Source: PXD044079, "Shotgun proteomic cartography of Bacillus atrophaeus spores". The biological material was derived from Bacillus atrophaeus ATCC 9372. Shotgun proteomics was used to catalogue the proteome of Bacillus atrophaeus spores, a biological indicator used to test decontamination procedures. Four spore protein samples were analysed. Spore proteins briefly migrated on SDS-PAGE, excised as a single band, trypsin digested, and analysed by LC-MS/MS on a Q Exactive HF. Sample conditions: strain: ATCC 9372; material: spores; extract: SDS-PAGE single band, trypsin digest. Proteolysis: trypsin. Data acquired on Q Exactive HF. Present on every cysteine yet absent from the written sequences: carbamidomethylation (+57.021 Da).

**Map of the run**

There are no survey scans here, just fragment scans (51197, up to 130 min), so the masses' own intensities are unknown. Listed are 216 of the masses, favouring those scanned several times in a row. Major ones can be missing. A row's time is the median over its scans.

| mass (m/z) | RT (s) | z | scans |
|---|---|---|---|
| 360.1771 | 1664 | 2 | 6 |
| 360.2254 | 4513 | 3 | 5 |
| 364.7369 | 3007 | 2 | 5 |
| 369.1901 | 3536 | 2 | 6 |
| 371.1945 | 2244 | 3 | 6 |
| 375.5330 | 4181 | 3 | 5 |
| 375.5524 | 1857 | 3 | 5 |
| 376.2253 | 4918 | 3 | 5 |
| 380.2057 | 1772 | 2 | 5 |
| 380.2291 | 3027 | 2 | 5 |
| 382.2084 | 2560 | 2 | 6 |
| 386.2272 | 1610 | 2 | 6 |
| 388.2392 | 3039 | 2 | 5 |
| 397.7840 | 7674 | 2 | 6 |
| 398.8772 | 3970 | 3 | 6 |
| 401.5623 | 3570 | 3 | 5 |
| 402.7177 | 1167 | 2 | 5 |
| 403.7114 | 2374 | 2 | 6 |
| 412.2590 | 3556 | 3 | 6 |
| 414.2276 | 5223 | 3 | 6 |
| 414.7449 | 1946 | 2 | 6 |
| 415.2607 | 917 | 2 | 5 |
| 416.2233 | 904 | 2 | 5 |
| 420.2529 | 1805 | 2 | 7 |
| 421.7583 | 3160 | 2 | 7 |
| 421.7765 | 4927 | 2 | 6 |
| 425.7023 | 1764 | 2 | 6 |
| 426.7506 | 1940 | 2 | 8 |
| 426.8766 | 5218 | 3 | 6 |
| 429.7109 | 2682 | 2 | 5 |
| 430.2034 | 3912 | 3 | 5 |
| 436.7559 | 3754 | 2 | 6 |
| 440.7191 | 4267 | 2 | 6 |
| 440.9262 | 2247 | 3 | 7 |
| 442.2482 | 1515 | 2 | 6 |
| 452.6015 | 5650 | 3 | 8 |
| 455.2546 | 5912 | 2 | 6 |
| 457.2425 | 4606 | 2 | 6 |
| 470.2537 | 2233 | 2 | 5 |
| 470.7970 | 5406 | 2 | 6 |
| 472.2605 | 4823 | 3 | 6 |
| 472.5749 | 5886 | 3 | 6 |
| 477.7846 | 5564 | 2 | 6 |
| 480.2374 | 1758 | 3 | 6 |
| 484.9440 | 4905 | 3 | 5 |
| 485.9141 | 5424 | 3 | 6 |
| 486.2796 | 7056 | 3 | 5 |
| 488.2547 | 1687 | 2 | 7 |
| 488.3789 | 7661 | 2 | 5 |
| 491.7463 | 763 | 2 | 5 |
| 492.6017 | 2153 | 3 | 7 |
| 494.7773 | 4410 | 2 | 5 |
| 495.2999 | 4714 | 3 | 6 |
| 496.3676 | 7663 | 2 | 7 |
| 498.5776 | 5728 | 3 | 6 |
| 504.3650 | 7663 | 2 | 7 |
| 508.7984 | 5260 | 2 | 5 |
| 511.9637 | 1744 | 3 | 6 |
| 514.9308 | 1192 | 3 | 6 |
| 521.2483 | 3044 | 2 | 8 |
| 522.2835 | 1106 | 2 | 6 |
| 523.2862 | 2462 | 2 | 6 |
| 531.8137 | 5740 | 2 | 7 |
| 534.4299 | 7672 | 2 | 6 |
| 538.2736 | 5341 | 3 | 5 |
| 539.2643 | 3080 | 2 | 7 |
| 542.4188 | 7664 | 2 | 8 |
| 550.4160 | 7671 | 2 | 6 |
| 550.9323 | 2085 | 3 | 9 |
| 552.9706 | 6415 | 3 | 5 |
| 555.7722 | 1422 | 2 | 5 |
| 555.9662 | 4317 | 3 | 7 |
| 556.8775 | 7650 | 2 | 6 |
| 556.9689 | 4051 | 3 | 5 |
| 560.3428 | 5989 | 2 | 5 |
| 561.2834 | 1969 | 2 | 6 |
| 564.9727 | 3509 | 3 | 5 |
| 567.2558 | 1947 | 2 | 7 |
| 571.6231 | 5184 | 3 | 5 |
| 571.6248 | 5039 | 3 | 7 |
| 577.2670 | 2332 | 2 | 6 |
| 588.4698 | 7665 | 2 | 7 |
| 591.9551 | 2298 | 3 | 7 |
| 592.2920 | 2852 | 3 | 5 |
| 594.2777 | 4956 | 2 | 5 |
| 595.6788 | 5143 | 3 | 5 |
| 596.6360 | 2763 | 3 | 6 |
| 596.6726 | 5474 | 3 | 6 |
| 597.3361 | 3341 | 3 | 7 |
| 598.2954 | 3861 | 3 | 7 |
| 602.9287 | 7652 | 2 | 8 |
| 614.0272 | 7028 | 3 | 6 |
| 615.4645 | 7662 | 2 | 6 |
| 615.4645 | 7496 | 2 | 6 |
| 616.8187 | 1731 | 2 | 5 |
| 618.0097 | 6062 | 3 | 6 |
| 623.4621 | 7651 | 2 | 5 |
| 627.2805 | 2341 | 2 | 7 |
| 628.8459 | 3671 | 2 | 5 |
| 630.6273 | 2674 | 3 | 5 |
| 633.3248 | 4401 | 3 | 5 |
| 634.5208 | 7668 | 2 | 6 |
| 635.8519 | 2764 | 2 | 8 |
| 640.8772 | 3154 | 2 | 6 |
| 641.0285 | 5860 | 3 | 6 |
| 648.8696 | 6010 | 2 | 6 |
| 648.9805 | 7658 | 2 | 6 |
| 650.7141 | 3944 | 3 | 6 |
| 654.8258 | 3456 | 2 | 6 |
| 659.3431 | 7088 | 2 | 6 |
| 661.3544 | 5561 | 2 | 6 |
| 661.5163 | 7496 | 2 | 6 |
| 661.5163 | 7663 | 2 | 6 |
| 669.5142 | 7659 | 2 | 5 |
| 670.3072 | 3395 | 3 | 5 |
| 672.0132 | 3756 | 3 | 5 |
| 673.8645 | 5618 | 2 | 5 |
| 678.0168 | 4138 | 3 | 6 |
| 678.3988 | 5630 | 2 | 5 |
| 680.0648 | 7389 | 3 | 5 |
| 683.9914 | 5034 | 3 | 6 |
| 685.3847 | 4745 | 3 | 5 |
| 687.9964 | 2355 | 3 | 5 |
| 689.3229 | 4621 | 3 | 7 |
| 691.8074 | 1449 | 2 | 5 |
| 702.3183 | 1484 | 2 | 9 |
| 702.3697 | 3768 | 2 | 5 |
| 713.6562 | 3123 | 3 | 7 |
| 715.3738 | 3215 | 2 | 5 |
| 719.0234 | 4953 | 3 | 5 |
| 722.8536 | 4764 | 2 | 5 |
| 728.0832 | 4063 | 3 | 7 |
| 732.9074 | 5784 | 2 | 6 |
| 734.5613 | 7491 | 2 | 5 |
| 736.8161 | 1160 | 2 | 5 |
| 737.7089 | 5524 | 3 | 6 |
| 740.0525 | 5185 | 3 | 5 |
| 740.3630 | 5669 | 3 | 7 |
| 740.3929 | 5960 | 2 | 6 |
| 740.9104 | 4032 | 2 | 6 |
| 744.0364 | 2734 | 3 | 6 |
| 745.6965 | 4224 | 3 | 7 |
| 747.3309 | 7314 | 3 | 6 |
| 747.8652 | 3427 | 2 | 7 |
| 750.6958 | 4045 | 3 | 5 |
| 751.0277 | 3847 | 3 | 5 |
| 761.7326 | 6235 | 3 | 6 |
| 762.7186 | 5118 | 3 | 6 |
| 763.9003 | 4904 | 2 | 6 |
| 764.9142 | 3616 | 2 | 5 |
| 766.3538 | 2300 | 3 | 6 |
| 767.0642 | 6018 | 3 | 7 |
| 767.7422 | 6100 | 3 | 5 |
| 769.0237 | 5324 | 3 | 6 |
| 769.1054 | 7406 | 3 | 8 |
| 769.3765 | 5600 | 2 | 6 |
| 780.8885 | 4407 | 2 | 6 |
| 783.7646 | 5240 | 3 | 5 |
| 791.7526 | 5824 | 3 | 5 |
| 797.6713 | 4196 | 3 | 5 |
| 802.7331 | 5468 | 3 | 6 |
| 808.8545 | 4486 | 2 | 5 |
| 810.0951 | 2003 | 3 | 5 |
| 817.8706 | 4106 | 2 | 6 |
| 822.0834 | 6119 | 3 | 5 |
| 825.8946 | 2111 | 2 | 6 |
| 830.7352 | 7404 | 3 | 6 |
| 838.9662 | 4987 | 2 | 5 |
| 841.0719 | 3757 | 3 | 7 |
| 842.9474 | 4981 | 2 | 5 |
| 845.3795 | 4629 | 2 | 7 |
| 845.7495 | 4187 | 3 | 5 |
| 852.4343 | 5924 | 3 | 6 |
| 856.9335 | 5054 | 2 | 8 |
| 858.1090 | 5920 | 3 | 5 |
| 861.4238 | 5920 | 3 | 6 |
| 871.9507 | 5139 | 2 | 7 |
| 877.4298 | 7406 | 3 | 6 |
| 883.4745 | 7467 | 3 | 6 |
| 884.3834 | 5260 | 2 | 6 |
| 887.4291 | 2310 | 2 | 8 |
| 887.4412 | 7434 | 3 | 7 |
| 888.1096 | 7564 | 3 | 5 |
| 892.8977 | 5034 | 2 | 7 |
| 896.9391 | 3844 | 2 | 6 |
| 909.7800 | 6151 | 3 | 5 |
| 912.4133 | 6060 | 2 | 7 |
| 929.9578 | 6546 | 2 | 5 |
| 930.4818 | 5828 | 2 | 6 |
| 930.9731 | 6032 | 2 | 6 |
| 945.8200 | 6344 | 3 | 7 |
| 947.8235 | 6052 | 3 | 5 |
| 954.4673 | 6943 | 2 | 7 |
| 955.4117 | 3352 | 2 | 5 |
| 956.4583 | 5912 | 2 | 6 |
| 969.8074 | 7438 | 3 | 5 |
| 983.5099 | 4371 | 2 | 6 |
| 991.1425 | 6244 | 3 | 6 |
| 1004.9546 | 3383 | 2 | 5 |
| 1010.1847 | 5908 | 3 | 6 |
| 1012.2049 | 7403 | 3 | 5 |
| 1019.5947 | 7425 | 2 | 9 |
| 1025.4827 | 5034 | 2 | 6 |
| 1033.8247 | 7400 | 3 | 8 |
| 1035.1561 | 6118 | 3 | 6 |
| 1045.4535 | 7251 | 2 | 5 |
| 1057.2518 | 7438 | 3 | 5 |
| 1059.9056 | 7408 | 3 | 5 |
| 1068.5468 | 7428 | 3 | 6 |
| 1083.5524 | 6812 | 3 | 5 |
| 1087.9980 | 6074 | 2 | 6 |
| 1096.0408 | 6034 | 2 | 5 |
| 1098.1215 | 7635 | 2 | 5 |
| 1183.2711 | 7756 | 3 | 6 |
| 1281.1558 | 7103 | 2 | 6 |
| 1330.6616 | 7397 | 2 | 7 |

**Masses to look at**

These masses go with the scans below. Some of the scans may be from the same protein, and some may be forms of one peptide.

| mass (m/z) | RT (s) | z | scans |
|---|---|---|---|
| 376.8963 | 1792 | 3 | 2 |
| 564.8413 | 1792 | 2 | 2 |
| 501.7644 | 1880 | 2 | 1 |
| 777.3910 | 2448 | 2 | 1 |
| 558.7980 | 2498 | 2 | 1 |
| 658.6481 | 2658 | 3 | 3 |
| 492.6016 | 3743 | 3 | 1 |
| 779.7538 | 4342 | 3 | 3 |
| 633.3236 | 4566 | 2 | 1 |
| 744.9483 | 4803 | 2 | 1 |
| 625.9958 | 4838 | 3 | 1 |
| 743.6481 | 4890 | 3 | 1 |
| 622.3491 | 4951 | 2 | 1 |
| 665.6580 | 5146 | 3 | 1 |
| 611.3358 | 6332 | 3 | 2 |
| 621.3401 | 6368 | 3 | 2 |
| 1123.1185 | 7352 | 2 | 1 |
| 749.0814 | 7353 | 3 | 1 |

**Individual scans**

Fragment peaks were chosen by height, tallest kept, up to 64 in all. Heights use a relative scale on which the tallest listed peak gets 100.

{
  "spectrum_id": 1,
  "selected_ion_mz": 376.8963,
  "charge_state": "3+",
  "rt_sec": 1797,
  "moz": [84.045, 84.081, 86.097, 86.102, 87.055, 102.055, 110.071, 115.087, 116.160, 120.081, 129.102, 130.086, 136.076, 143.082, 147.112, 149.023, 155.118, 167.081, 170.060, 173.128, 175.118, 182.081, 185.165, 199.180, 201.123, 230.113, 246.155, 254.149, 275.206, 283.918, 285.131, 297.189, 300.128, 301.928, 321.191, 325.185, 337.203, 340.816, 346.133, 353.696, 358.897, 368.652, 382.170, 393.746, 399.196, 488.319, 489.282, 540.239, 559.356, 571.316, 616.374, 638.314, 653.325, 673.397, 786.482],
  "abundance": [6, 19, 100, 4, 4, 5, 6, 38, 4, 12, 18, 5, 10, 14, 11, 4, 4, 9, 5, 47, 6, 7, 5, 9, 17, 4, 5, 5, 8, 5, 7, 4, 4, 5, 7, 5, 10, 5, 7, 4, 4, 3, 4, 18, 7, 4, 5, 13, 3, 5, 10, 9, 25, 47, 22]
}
Assignments:
mz,ion
147.11,y1 +K
275.21,y2 +K
488.32,y4 +NV
559.36,y5 +A
616.37,y6 +G
673.40,y7 +G
337.20,y7++
786.48,y8 +I
393.75,y8++
143.08,b2 +AA
230.11,b3 +S
129.10,y1-H2O
130.09,y1-NH3
325.19,b4-H2O
115.09,a2
173.13,internal-SI-CO
201.12,internal-SI
300.13,internal-GGAN
84.08,imm K-NH3
86.10,imm L/I
87.06,imm N
Proposed sequence: AASIIGGANVKK, 0.99
From: ATP-dependent RNA helicase (BATR1942_01310, A0ABM5LTU3)

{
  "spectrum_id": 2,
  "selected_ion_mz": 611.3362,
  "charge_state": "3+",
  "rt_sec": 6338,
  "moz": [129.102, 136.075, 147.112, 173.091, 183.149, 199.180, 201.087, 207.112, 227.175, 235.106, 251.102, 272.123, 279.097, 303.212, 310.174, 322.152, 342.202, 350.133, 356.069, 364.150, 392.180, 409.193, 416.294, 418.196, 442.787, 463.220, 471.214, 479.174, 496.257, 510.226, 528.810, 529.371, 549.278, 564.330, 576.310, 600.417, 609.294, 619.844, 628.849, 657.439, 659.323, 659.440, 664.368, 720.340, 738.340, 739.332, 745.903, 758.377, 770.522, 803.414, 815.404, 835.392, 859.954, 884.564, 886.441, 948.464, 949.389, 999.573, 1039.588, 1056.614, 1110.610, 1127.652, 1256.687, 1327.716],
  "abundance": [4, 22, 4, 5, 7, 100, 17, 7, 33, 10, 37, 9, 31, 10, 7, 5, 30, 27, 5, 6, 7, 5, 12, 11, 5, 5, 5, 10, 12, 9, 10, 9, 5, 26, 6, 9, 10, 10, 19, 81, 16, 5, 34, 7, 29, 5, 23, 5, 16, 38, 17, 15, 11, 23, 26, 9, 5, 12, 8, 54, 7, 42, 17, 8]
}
Assignments: none
Proposed sequence: none found

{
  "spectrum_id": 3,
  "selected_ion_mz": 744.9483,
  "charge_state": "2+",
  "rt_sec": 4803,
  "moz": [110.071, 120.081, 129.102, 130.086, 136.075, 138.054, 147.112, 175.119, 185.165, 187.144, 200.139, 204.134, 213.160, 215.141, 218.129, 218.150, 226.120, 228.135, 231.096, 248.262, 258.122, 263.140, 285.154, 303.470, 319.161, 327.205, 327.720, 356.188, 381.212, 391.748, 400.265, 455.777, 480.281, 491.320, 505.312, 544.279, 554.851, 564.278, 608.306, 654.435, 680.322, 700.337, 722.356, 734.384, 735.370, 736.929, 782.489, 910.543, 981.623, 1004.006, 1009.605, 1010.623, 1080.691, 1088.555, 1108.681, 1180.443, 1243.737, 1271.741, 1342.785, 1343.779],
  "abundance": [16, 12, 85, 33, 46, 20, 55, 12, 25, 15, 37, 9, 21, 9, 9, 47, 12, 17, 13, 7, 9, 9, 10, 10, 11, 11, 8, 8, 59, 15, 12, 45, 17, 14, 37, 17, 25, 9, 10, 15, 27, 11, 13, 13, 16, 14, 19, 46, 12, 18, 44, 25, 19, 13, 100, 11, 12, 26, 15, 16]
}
Assignments:
mz,ion
147.11,y1 +K
218.15,y2 +A
381.21,y3 +Y
480.28,y4 +V
654.44,b6
327.72,b6++
782.49,b7 +Q
391.75,b7++
910.54,b8 +Q
455.78,b8++
1009.61,b9 +V
505.31,b9++
1108.68,b10 +V
554.85,b10++
1271.74,b11 +Y
1342.79,b12 +A
129.10,y1-H2O
130.09,y1-NH3
200.14,y2-H2O
981.62,a9
1080.69,a10
187.14,internal-LT-CO
215.14,internal-LT
228.14,internal-QV
263.14,internal-VY
327.21,internal-QVV
136.08,imm Y
1343.78,b12 isotope
Proposed sequence: RLGLTLQQVVYAK, 0.99
From: ATP-dependent RNA helicase (BATR1942_01310, A0ABM5LTU3)

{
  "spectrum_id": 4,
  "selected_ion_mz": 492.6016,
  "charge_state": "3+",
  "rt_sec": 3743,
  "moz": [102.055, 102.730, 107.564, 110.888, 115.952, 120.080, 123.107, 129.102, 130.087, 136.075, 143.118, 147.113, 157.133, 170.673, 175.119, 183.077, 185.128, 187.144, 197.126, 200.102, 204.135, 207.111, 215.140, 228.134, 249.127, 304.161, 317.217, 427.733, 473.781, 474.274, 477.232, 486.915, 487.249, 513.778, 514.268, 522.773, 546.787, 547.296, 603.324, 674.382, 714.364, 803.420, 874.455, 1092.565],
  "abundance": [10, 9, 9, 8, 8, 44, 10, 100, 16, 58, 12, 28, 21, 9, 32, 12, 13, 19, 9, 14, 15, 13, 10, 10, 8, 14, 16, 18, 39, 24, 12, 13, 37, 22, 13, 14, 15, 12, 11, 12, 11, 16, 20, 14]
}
Assignments:
mz,ion
147.11,y1 +K
674.38,y5
803.42,y6 +E
874.46,y7 +A
1092.57,y9 +AF
546.79,y9++
603.32,y10++ +I
200.10,b2 +AQ
129.10,y1-H2O
130.09,y1-NH3
183.08,b2-NH3
102.06,imm E
120.08,imm F
Proposed sequence: AQAIAFAEEERLK, 0.99
From: ATP phosphoribosyltransferase regulatory subunit (hisZ, A0ABN3ZGF4)

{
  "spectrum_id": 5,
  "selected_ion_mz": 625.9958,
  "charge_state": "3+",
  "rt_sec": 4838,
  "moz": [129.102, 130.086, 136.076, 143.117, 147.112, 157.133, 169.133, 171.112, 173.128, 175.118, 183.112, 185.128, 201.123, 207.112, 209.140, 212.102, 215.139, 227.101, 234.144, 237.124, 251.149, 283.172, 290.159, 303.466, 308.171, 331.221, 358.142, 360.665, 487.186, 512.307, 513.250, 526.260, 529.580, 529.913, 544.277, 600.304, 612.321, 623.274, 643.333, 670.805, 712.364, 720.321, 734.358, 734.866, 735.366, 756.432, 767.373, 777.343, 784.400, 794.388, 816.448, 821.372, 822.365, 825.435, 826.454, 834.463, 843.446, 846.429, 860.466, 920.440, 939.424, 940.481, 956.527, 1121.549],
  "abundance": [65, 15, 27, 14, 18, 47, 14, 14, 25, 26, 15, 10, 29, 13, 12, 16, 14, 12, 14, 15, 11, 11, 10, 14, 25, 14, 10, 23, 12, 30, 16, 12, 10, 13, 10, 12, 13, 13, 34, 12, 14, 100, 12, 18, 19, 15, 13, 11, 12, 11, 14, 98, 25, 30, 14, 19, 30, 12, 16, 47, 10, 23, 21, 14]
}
Assignments:
mz,ion
147.11,y1 +K
234.14,y2 +S
623.27,y5 +MEE
720.32,y6 +P
360.67,y6++
821.37,y7 +T
920.44,y8 +V
544.28,b6
643.33,b7 +V
756.43,b8 +I
843.45,b9 +S
956.53,b10 +L
129.10,y1-H2O
130.09,y1-NH3
526.26,b6-H2O
825.44,b9-H2O
358.14,internal-PME
487.19,internal-PMEE
Proposed sequence: AGKEGTVISLVTPMEESK, 0.99
From: ATP-dependent RNA helicase (BATR1942_01310, A0ABM5LTU3)

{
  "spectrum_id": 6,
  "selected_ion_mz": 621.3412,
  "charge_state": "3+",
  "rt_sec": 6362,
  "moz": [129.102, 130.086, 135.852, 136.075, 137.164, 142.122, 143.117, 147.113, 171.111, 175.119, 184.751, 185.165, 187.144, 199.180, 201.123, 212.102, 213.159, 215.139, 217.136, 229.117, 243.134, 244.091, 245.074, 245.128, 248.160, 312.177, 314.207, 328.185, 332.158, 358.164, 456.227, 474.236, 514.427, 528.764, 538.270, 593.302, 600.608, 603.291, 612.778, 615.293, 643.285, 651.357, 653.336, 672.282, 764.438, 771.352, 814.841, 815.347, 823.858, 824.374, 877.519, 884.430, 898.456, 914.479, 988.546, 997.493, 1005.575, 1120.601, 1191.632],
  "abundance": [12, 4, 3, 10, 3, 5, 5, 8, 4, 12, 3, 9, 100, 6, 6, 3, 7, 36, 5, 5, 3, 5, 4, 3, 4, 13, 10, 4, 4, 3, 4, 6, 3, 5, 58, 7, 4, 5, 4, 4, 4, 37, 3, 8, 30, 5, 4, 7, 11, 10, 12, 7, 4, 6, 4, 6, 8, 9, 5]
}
Assignments:
mz,ion
175.12,y1 +R
312.18,y2 +H
538.27,y4 +PE
651.36,y5 +L
764.44,y6 +I
877.52,y7 +L
1005.58,y8 +Q
1120.60,y9 +D
1191.63,y10 +A
215.14,b2 +TI
314.21,b3 +V
988.55,y8-NH3
187.14,a2
185.17,internal-IV-CO
201.12,internal-LD-CO
213.16,internal-IV
229.12,internal-LD
244.09,internal-DQ
245.07,internal-DE
328.19,internal-VLD
Proposed sequence: TIVLDEADQLILPEHR, 0.99
From: ATP-dependent RNA helicase (BATR1942_01310, A0ABM5LTU3)

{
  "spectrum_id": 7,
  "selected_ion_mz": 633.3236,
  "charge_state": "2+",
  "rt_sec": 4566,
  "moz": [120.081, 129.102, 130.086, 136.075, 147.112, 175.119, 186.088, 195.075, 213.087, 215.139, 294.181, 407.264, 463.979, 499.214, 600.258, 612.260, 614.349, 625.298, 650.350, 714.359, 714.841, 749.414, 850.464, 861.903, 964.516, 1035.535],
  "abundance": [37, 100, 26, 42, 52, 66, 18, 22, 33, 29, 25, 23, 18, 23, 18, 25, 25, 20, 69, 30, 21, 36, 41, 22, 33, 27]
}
Assignments:
mz,ion
147.11,y1 +K
294.18,y2 +F
407.26,y3 +L
650.35,y5 +NE
749.41,y6 +V
850.46,y7 +T
964.52,y8 +N
1035.54,y9 +A
129.10,y1-H2O
130.09,y1-NH3
213.09,b2-H2O
499.21,b5-H2O
186.09,internal-AN
120.08,imm F
Proposed sequence: ETANTVNELFK, 0.99
From: DUF2624 domain-containing protein (BATR1942_10870, A0ABM5LZ27)

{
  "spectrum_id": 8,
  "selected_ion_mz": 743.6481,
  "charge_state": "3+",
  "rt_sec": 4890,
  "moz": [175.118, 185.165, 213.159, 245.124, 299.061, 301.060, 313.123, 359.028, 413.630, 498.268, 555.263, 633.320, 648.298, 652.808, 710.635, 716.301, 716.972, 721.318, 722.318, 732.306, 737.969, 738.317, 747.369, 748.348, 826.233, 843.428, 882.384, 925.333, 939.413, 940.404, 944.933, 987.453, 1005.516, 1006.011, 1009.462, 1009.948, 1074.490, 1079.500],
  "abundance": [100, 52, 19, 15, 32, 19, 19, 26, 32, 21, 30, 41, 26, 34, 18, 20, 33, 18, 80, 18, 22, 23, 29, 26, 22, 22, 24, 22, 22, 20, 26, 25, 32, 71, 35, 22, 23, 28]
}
Assignments: none
Proposed sequence: unidentified

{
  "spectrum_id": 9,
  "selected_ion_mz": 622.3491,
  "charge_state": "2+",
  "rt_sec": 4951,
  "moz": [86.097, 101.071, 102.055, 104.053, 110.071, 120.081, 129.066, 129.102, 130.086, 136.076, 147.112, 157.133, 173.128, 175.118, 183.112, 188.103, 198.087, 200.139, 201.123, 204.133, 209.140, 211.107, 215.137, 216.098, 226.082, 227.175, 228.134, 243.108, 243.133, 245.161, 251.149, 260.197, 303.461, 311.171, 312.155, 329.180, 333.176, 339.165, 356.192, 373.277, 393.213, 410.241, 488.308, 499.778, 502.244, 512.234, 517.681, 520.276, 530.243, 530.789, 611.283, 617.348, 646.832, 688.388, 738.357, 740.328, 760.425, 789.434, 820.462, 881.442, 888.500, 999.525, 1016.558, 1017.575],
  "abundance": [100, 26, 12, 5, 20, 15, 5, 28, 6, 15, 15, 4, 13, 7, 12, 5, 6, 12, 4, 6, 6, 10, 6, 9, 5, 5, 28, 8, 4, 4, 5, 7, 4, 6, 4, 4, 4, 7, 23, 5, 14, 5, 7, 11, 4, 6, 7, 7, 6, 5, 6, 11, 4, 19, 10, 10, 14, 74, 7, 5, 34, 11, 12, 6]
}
Assignments:
mz,ion
147.11,y1 +K
260.20,y2 +L
373.28,y3 +L
488.31,y4 +D
617.35,y5 +E
688.39,y6 +A
789.43,y7 +T
888.50,y8 +V
1016.56,y9 +Q
228.13,b2 +LN
356.19,b3 +Q
129.10,y1-H2O
130.09,y1-NH3
999.53,y9-NH3
499.78,y9-H2O++
211.11,b2-NH3
339.17,b3-NH3
200.14,a2
173.13,internal-VT-CO
183.11,internal-VT-H2O
201.12,internal-VT
227.18,internal-LL
243.11,internal-NQ
311.17,internal-QVT-H2O
329.18,internal-QVT
86.10,imm L/I
101.07,imm Q
102.06,imm E
Proposed sequence: LNQVTAEDLLK, 0.99
From: DUF2624 domain-containing protein (BATR1942_10870, A0ABM5LZ27)

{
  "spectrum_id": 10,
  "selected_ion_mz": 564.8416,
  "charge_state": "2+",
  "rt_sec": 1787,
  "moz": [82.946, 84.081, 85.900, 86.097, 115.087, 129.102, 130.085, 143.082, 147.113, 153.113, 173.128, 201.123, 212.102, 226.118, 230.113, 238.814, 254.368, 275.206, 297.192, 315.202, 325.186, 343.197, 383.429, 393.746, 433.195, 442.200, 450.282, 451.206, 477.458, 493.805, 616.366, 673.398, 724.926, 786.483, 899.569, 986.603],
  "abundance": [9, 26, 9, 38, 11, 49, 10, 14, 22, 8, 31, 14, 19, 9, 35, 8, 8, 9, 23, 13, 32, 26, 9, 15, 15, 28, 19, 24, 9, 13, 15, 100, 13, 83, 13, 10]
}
Same neutral mass as scan 1, at another charge and at about the same time. Recurring here: scan 1's b2, b3, y1, y2, y6, y7, y8 and y8++.
Assignments:
mz,ion
147.11,y1 +K
275.21,y2 +K
616.37,y6
673.40,y7 +G
786.48,y8 +I
393.75,y8++
899.57,y9 +I
450.28,y9++
986.60,y10 +S
493.81,y10++
143.08,b2 +AA
230.11,b3 +S
343.20,b4 +I
129.10,y1-H2O
130.09,y1-NH3
212.10,b3-H2O
325.19,b4-H2O
115.09,a2
315.20,a4
173.13,internal-SI-CO
201.12,internal-SI
84.08,imm K-NH3
86.10,imm L/I
Proposed sequence: AASIIGGANVKK, 0.99
From: ATP-dependent RNA helicase (BATR1942_01310, A0ABM5LTU3)

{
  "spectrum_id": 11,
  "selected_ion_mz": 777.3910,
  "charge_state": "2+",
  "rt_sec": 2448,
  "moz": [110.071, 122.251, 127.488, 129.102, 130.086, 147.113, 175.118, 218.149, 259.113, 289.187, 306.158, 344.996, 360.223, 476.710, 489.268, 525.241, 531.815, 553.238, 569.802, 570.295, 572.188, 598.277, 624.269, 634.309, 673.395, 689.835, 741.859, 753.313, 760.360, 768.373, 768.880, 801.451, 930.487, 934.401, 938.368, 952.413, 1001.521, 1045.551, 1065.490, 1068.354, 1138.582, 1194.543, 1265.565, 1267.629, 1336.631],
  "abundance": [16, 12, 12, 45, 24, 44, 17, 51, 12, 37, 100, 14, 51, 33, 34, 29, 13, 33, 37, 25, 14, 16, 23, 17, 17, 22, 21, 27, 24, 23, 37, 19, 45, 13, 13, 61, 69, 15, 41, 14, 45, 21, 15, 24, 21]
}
Assignments: none
Proposed sequence: none found
A peptide near this m/z would explain some peaks: ASQEHAEQAIEAAAK [z=2] - y1 147.11, y2 218.15, y3 289.19, y4 360.22, y5 489.27, b5 553.24, b6 624.27, b7 753.31, y8 801.45, y9 930.49, b9 952.41, y10 1001.52, b10 1065.49, y11 1138.58, b11 1194.54, y12 1267.63

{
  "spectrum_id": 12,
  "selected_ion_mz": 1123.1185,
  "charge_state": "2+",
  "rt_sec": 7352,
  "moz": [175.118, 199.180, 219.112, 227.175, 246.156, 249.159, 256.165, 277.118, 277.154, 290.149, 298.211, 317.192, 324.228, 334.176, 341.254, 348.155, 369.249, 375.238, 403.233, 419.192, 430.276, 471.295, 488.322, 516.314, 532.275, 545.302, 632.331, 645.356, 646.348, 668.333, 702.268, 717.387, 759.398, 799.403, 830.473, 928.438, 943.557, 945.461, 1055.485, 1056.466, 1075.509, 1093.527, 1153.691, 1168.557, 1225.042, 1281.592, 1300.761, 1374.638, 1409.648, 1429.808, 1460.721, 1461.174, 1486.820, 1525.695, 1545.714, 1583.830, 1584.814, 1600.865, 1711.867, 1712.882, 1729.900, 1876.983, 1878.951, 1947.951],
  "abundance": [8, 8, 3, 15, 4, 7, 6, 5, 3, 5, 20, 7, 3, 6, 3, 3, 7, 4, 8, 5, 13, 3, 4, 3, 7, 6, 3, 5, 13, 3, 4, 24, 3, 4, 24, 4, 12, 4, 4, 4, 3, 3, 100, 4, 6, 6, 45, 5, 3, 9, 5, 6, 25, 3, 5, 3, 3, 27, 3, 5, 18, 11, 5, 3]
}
Assignments:
mz,ion
175.12,y1 +R
246.16,y2 +A
317.19,y3 +A
430.28,y4 +I
545.30,y5 +D
646.35,y6 +T
717.39,y7 +A
830.47,y8 +L
943.56,y9 +L
1153.69,y11 +PL
1300.76,y12 +F
1429.81,y13 +E
1486.82,y14 +G
1600.87,y15 +N
1729.90,y16 +E
1876.98,y17 +F
227.18,b2 +IL
298.21,b3 +A
369.25,b4 +A
516.31,b5 +F
645.36,b6 +E
759.40,b7 +N
945.46,b9 +GE
1583.83,y15-NH3
1712.88,y16-NH3
799.40,b8-NH3
928.44,b9-NH3
1075.51,b10-NH3
199.18,a2
341.25,a4
488.32,a5
219.11,internal-AF
256.17,internal-LAA
277.12,internal-FE
290.15,internal-AAF
324.23,internal-PLL
348.16,internal-AFE
403.23,internal-LAAF
419.19,internal-AAFE
471.30,internal-FPLL
Proposed sequence: ILAAFENGEFPLLLATDIAAR, 0.99
From: ATP-dependent RNA helicase (BATR1942_01310, A0ABM5LTU3)

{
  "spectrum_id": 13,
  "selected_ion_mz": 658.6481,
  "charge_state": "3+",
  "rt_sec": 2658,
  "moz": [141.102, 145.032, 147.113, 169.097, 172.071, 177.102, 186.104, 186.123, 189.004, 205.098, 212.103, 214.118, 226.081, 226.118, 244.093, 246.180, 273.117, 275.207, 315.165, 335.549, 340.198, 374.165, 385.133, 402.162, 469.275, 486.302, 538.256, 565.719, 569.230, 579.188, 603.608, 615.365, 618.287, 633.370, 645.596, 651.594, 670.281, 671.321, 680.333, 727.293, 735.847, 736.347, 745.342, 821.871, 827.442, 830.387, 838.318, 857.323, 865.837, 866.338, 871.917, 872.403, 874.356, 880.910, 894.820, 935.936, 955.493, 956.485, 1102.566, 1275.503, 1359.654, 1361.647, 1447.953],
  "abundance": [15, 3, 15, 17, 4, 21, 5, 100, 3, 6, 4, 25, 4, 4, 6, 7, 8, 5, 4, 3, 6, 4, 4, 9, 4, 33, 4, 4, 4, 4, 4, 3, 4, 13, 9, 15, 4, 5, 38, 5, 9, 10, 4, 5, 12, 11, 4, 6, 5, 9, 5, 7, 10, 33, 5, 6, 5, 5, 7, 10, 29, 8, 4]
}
Assignments:
mz,ion
147.11,y1 +K
275.21,y2 +K
486.30,y4 +PN
633.37,y5 +F
827.44,y7 +GH
1102.57,y9 +FQ
1359.65,y11 +PC
680.33,y11++
830.39,y14++ +GNE
880.91,y15++ +T
214.12,b2 +NV
315.17,b3 +T
469.28,y4-NH3
735.85,y12-H2O++
736.35,y12-NH3++
821.87,y14-NH3++
872.40,y15-NH3++
186.12,a2
172.07,internal-GN
212.10,internal-PN
226.08,internal-NE-H2O
244.09,internal-NE
273.12,internal-TGN
340.20,internal-PNK
402.16,internal-TGNE
727.29,internal-PCFQGH
Proposed sequence: NVTGNEPCFQGHFPNKK, 0.99
From: (3R)-hydroxymyristoyl-ACP dehydratase (fabZ, A0ABM5LTM0)

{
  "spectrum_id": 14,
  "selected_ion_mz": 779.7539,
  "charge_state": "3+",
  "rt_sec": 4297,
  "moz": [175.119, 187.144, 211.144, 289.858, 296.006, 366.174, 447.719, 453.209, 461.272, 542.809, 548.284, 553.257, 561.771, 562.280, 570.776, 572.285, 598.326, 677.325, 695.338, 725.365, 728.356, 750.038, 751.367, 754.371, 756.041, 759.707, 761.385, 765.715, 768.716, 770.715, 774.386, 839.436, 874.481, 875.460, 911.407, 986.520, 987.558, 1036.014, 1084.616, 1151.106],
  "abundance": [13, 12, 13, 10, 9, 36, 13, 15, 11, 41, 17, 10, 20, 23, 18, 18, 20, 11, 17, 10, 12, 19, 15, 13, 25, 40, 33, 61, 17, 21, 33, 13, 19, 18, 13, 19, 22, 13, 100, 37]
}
Assignments:
mz,ion
461.27,y4
598.33,y5 +H
761.39,y6 +Y
874.48,y7 +L
987.56,y8 +L
1084.62,y9 +P
542.81,y9++
366.17,b3 +IDH
453.21,b4 +S
695.34,b6 +IE
911.41,b8 +TD
570.78,b10++ +KT
548.28,b5-H2O
677.33,b6-H2O
561.77,b10-H2O++
211.14,internal-LP
Proposed sequence: IDHSIETDKTLPLLYHTNVK, 0.99
From: (3R)-hydroxymyristoyl-ACP dehydratase (fabZ, A0ABM5LTM0)

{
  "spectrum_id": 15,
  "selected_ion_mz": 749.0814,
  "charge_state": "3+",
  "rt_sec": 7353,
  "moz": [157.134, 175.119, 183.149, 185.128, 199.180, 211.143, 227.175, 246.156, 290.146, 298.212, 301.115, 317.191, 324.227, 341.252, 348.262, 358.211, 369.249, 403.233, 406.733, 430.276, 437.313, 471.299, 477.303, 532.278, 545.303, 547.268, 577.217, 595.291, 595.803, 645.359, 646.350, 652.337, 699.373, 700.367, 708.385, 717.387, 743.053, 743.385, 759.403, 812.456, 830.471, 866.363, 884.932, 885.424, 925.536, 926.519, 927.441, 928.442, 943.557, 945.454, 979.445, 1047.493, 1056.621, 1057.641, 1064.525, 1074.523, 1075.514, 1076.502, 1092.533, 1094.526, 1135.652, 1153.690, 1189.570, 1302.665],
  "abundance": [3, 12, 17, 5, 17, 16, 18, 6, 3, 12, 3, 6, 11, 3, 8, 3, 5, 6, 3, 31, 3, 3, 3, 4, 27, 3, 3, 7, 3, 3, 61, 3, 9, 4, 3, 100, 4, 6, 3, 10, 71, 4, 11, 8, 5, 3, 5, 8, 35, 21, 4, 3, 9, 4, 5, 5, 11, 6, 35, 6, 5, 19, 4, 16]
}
Same neutral mass as scan 12, in a different charge state and at about the same time. The peaks in common include scan 12's y3, y4, y5, y6, y7, y8, y9 and y11.
Assignments:
mz,ion
175.12,y1 +R
246.16,y2 +A
317.19,y3 +A
430.28,y4 +I
545.30,y5 +D
646.35,y6 +T
717.39,y7 +A
830.47,y8 +L
943.56,y9 +L
1153.69,y11 +PL
227.18,b2 +IL
298.21,b3 +A
369.25,b4 +A
645.36,b6 +FE
759.40,b7 +N
1092.53,b10 +GEF
1302.67,b12 +PL
699.37,y7-H2O
700.37,y7-NH3
812.46,y8-H2O
406.73,y8-H2O++
925.54,y9-H2O
926.52,y9-NH3
928.44,b9-NH3
1074.52,b10-H2O
1075.51,b10-NH3
199.18,a2
341.25,a4
157.13,internal-LA-CO
183.15,internal-PL-CO
185.13,internal-LA
211.14,internal-PL
290.15,internal-AAF
301.12,internal-ENG
324.23,internal-PLL
358.21,internal-FPL
403.23,internal-LAAF
437.31,internal-PLLL
471.30,internal-FPLL
Proposed sequence: ILAAFENGEFPLLLATDIAAR, 0.99
From: ATP-dependent RNA helicase (BATR1942_01310, A0ABM5LTU3)

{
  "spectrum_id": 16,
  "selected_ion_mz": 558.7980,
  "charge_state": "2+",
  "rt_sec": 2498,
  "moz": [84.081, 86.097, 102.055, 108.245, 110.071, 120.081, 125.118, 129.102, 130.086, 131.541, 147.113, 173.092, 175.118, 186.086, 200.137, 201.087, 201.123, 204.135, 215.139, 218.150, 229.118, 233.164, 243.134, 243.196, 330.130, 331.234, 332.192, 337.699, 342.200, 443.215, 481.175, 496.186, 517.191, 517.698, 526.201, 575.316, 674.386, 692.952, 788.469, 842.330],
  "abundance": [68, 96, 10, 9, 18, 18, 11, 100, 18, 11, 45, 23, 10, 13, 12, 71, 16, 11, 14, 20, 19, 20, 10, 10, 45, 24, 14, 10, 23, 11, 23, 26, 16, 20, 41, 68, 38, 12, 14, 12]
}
Assignments:
mz,ion
147.11,y1 +K
204.14,y2 +G
332.19,y3 +Q
575.32,y6 +GSV
674.39,y7 +V
337.70,y7++
201.09,b2 +AE
330.13,b3 +E
443.22,b4 +I
129.10,y1-H2O
130.09,y1-NH3
173.09,a2
186.09,internal-QG
215.14,internal-EI-CO
243.13,internal-EI
342.20,internal-EIV
84.08,imm K-NH3
86.10,imm L/I
102.06,imm E
Proposed sequence: AEEIVGSVQGK, 0.99
From: ATP phosphoribosyltransferase regulatory subunit (hisZ, A0ABN3ZGF4)

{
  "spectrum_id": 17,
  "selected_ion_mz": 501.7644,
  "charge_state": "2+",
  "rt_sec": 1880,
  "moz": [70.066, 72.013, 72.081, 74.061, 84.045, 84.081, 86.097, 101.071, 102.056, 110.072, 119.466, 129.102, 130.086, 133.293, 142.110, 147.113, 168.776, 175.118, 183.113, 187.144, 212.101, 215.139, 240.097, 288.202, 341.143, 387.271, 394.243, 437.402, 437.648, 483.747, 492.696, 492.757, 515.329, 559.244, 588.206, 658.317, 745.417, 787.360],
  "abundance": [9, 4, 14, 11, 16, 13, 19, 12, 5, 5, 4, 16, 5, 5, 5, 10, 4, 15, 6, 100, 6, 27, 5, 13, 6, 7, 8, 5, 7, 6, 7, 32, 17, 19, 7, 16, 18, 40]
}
Assignments:
mz,ion
175.12,y1 +R
288.20,y2 +L
387.27,y3 +V
515.33,y4 +Q
745.42,y6 +TE
240.10,b2-H2O
341.14,b3-H2O
101.07,a1
492.76,precursor-H2O++
72.08,imm V
74.06,imm T
84.05,imm E-H2O
86.10,imm L/I
102.06,imm E
Proposed sequence: QETEQVLR, 0.99
From: ATP-dependent RNA helicase (BATR1942_01310, A0ABM5LTU3)

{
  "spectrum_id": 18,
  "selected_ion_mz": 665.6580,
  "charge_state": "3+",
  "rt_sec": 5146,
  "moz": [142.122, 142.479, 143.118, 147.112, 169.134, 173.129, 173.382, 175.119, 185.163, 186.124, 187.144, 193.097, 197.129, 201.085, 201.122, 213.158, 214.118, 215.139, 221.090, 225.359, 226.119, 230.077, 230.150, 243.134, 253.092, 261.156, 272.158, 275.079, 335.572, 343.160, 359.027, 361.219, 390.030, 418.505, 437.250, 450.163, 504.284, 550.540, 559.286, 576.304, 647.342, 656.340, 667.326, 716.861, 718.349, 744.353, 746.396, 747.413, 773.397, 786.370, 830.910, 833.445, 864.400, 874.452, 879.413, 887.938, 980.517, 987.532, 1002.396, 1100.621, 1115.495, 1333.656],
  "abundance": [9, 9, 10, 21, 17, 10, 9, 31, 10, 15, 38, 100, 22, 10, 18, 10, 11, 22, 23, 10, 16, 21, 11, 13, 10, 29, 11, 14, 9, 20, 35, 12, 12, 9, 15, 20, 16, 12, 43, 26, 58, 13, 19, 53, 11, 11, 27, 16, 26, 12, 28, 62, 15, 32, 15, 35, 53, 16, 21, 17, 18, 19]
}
Assignments:
mz,ion
175.12,y1 +R
361.22,y3 +VS
576.30,y5 +SQ
647.34,y6 +A
833.45,y8 +SV
980.52,y9 +F
559.29,y10++ +H
1333.66,y12 +TD
667.33,y12++
716.86,y13++ +V
773.40,y14++ +I
830.91,y15++ +D
887.94,y16++ +N
221.09,b2 +GY
450.16,b4 +ND
879.41,y16-NH3++
193.10,a2
173.13,internal-VT-CO
185.16,internal-IV-CO
201.12,internal-VT
213.16,internal-IV
230.08,internal-ND
253.09,internal-DH
343.16,internal-NDI
Proposed sequence: GYNDIVTDHFSVASQVSR, 0.99
From: Molybdate binding regulator (BATR1942_14625, A0ABM5M0T4)

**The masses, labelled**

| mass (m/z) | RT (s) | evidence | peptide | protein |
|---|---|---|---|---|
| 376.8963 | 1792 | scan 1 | AASIIGGANVKK | ATP-dependent RNA helicase (A0ABM5LTU3) |
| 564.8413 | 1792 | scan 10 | AASIIGGANVKK | ATP-dependent RNA helicase (A0ABM5LTU3) |
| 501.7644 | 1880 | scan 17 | QETEQVLR | ATP-dependent RNA helicase (A0ABM5LTU3) |
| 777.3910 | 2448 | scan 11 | no label | - |
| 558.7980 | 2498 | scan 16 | AEEIVGSVQGK | hisZ |
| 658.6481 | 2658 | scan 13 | NVTGNEPCFQGHFPNKK | fabZ |
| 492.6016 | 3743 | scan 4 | AQAIAFAEEERLK | hisZ |
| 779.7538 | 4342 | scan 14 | IDHSIETDKTLPLLYHTNVK | fabZ |
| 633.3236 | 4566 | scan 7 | ETANTVNELFK | DUF2624 domain-containing protein (A0ABM5LZ27) |
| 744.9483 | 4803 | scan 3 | RLGLTLQQVVYAK | ATP-dependent RNA helicase (A0ABM5LTU3) |
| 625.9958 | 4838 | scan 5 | AGKEGTVISLVTPMEESK | ATP-dependent RNA helicase (A0ABM5LTU3) |
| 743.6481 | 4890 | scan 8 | no label | - |
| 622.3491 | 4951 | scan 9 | LNQVTAEDLLK | DUF2624 domain-containing protein (A0ABM5LZ27) |
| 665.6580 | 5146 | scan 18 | GYNDIVTDHFSVASQVSR | Molybdate binding regulator (A0ABM5M0T4) |
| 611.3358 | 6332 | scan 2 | no label | - |
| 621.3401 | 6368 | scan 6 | TIVLDEADQLILPEHR | ATP-dependent RNA helicase (A0ABM5LTU3) |
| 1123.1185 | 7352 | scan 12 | ILAAFENGEFPLLLATDIAAR | ATP-dependent RNA helicase (A0ABM5LTU3) |
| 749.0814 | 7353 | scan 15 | ILAAFENGEFPLLLATDIAAR | ATP-dependent RNA helicase (A0ABM5LTU3) |

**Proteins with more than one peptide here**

- Scans 1, 3, 5, 6, 10, 12, 15 and 17: 6 peptides of ATP-dependent RNA helicase (BATR1942_01310, A0ABM5LTU3). These scans cover residues 103-114, 149-164, 189-196, 283-303, 334-351 and 358-370 of its 376 residues.
- Scans 4 and 16: 2 peptides of ATP phosphoribosyltransferase regulatory subunit (hisZ, A0ABN3ZGF4). These scans cover residues 227-237 and 341-353 of its 391 residues.
- Scans 7 and 9: 2 peptides of DUF2624 domain-containing protein (BATR1942_10870, A0ABM5LZ27). These scans cover residues 12-22 and 70-80 of its 84 residues.
- Scans 13 and 14: 2 peptides of (3R)-hydroxymyristoyl-ACP dehydratase (fabZ, A0ABM5LTM0). These scans cover residues 38-54 and 76-95 of its 146 residues.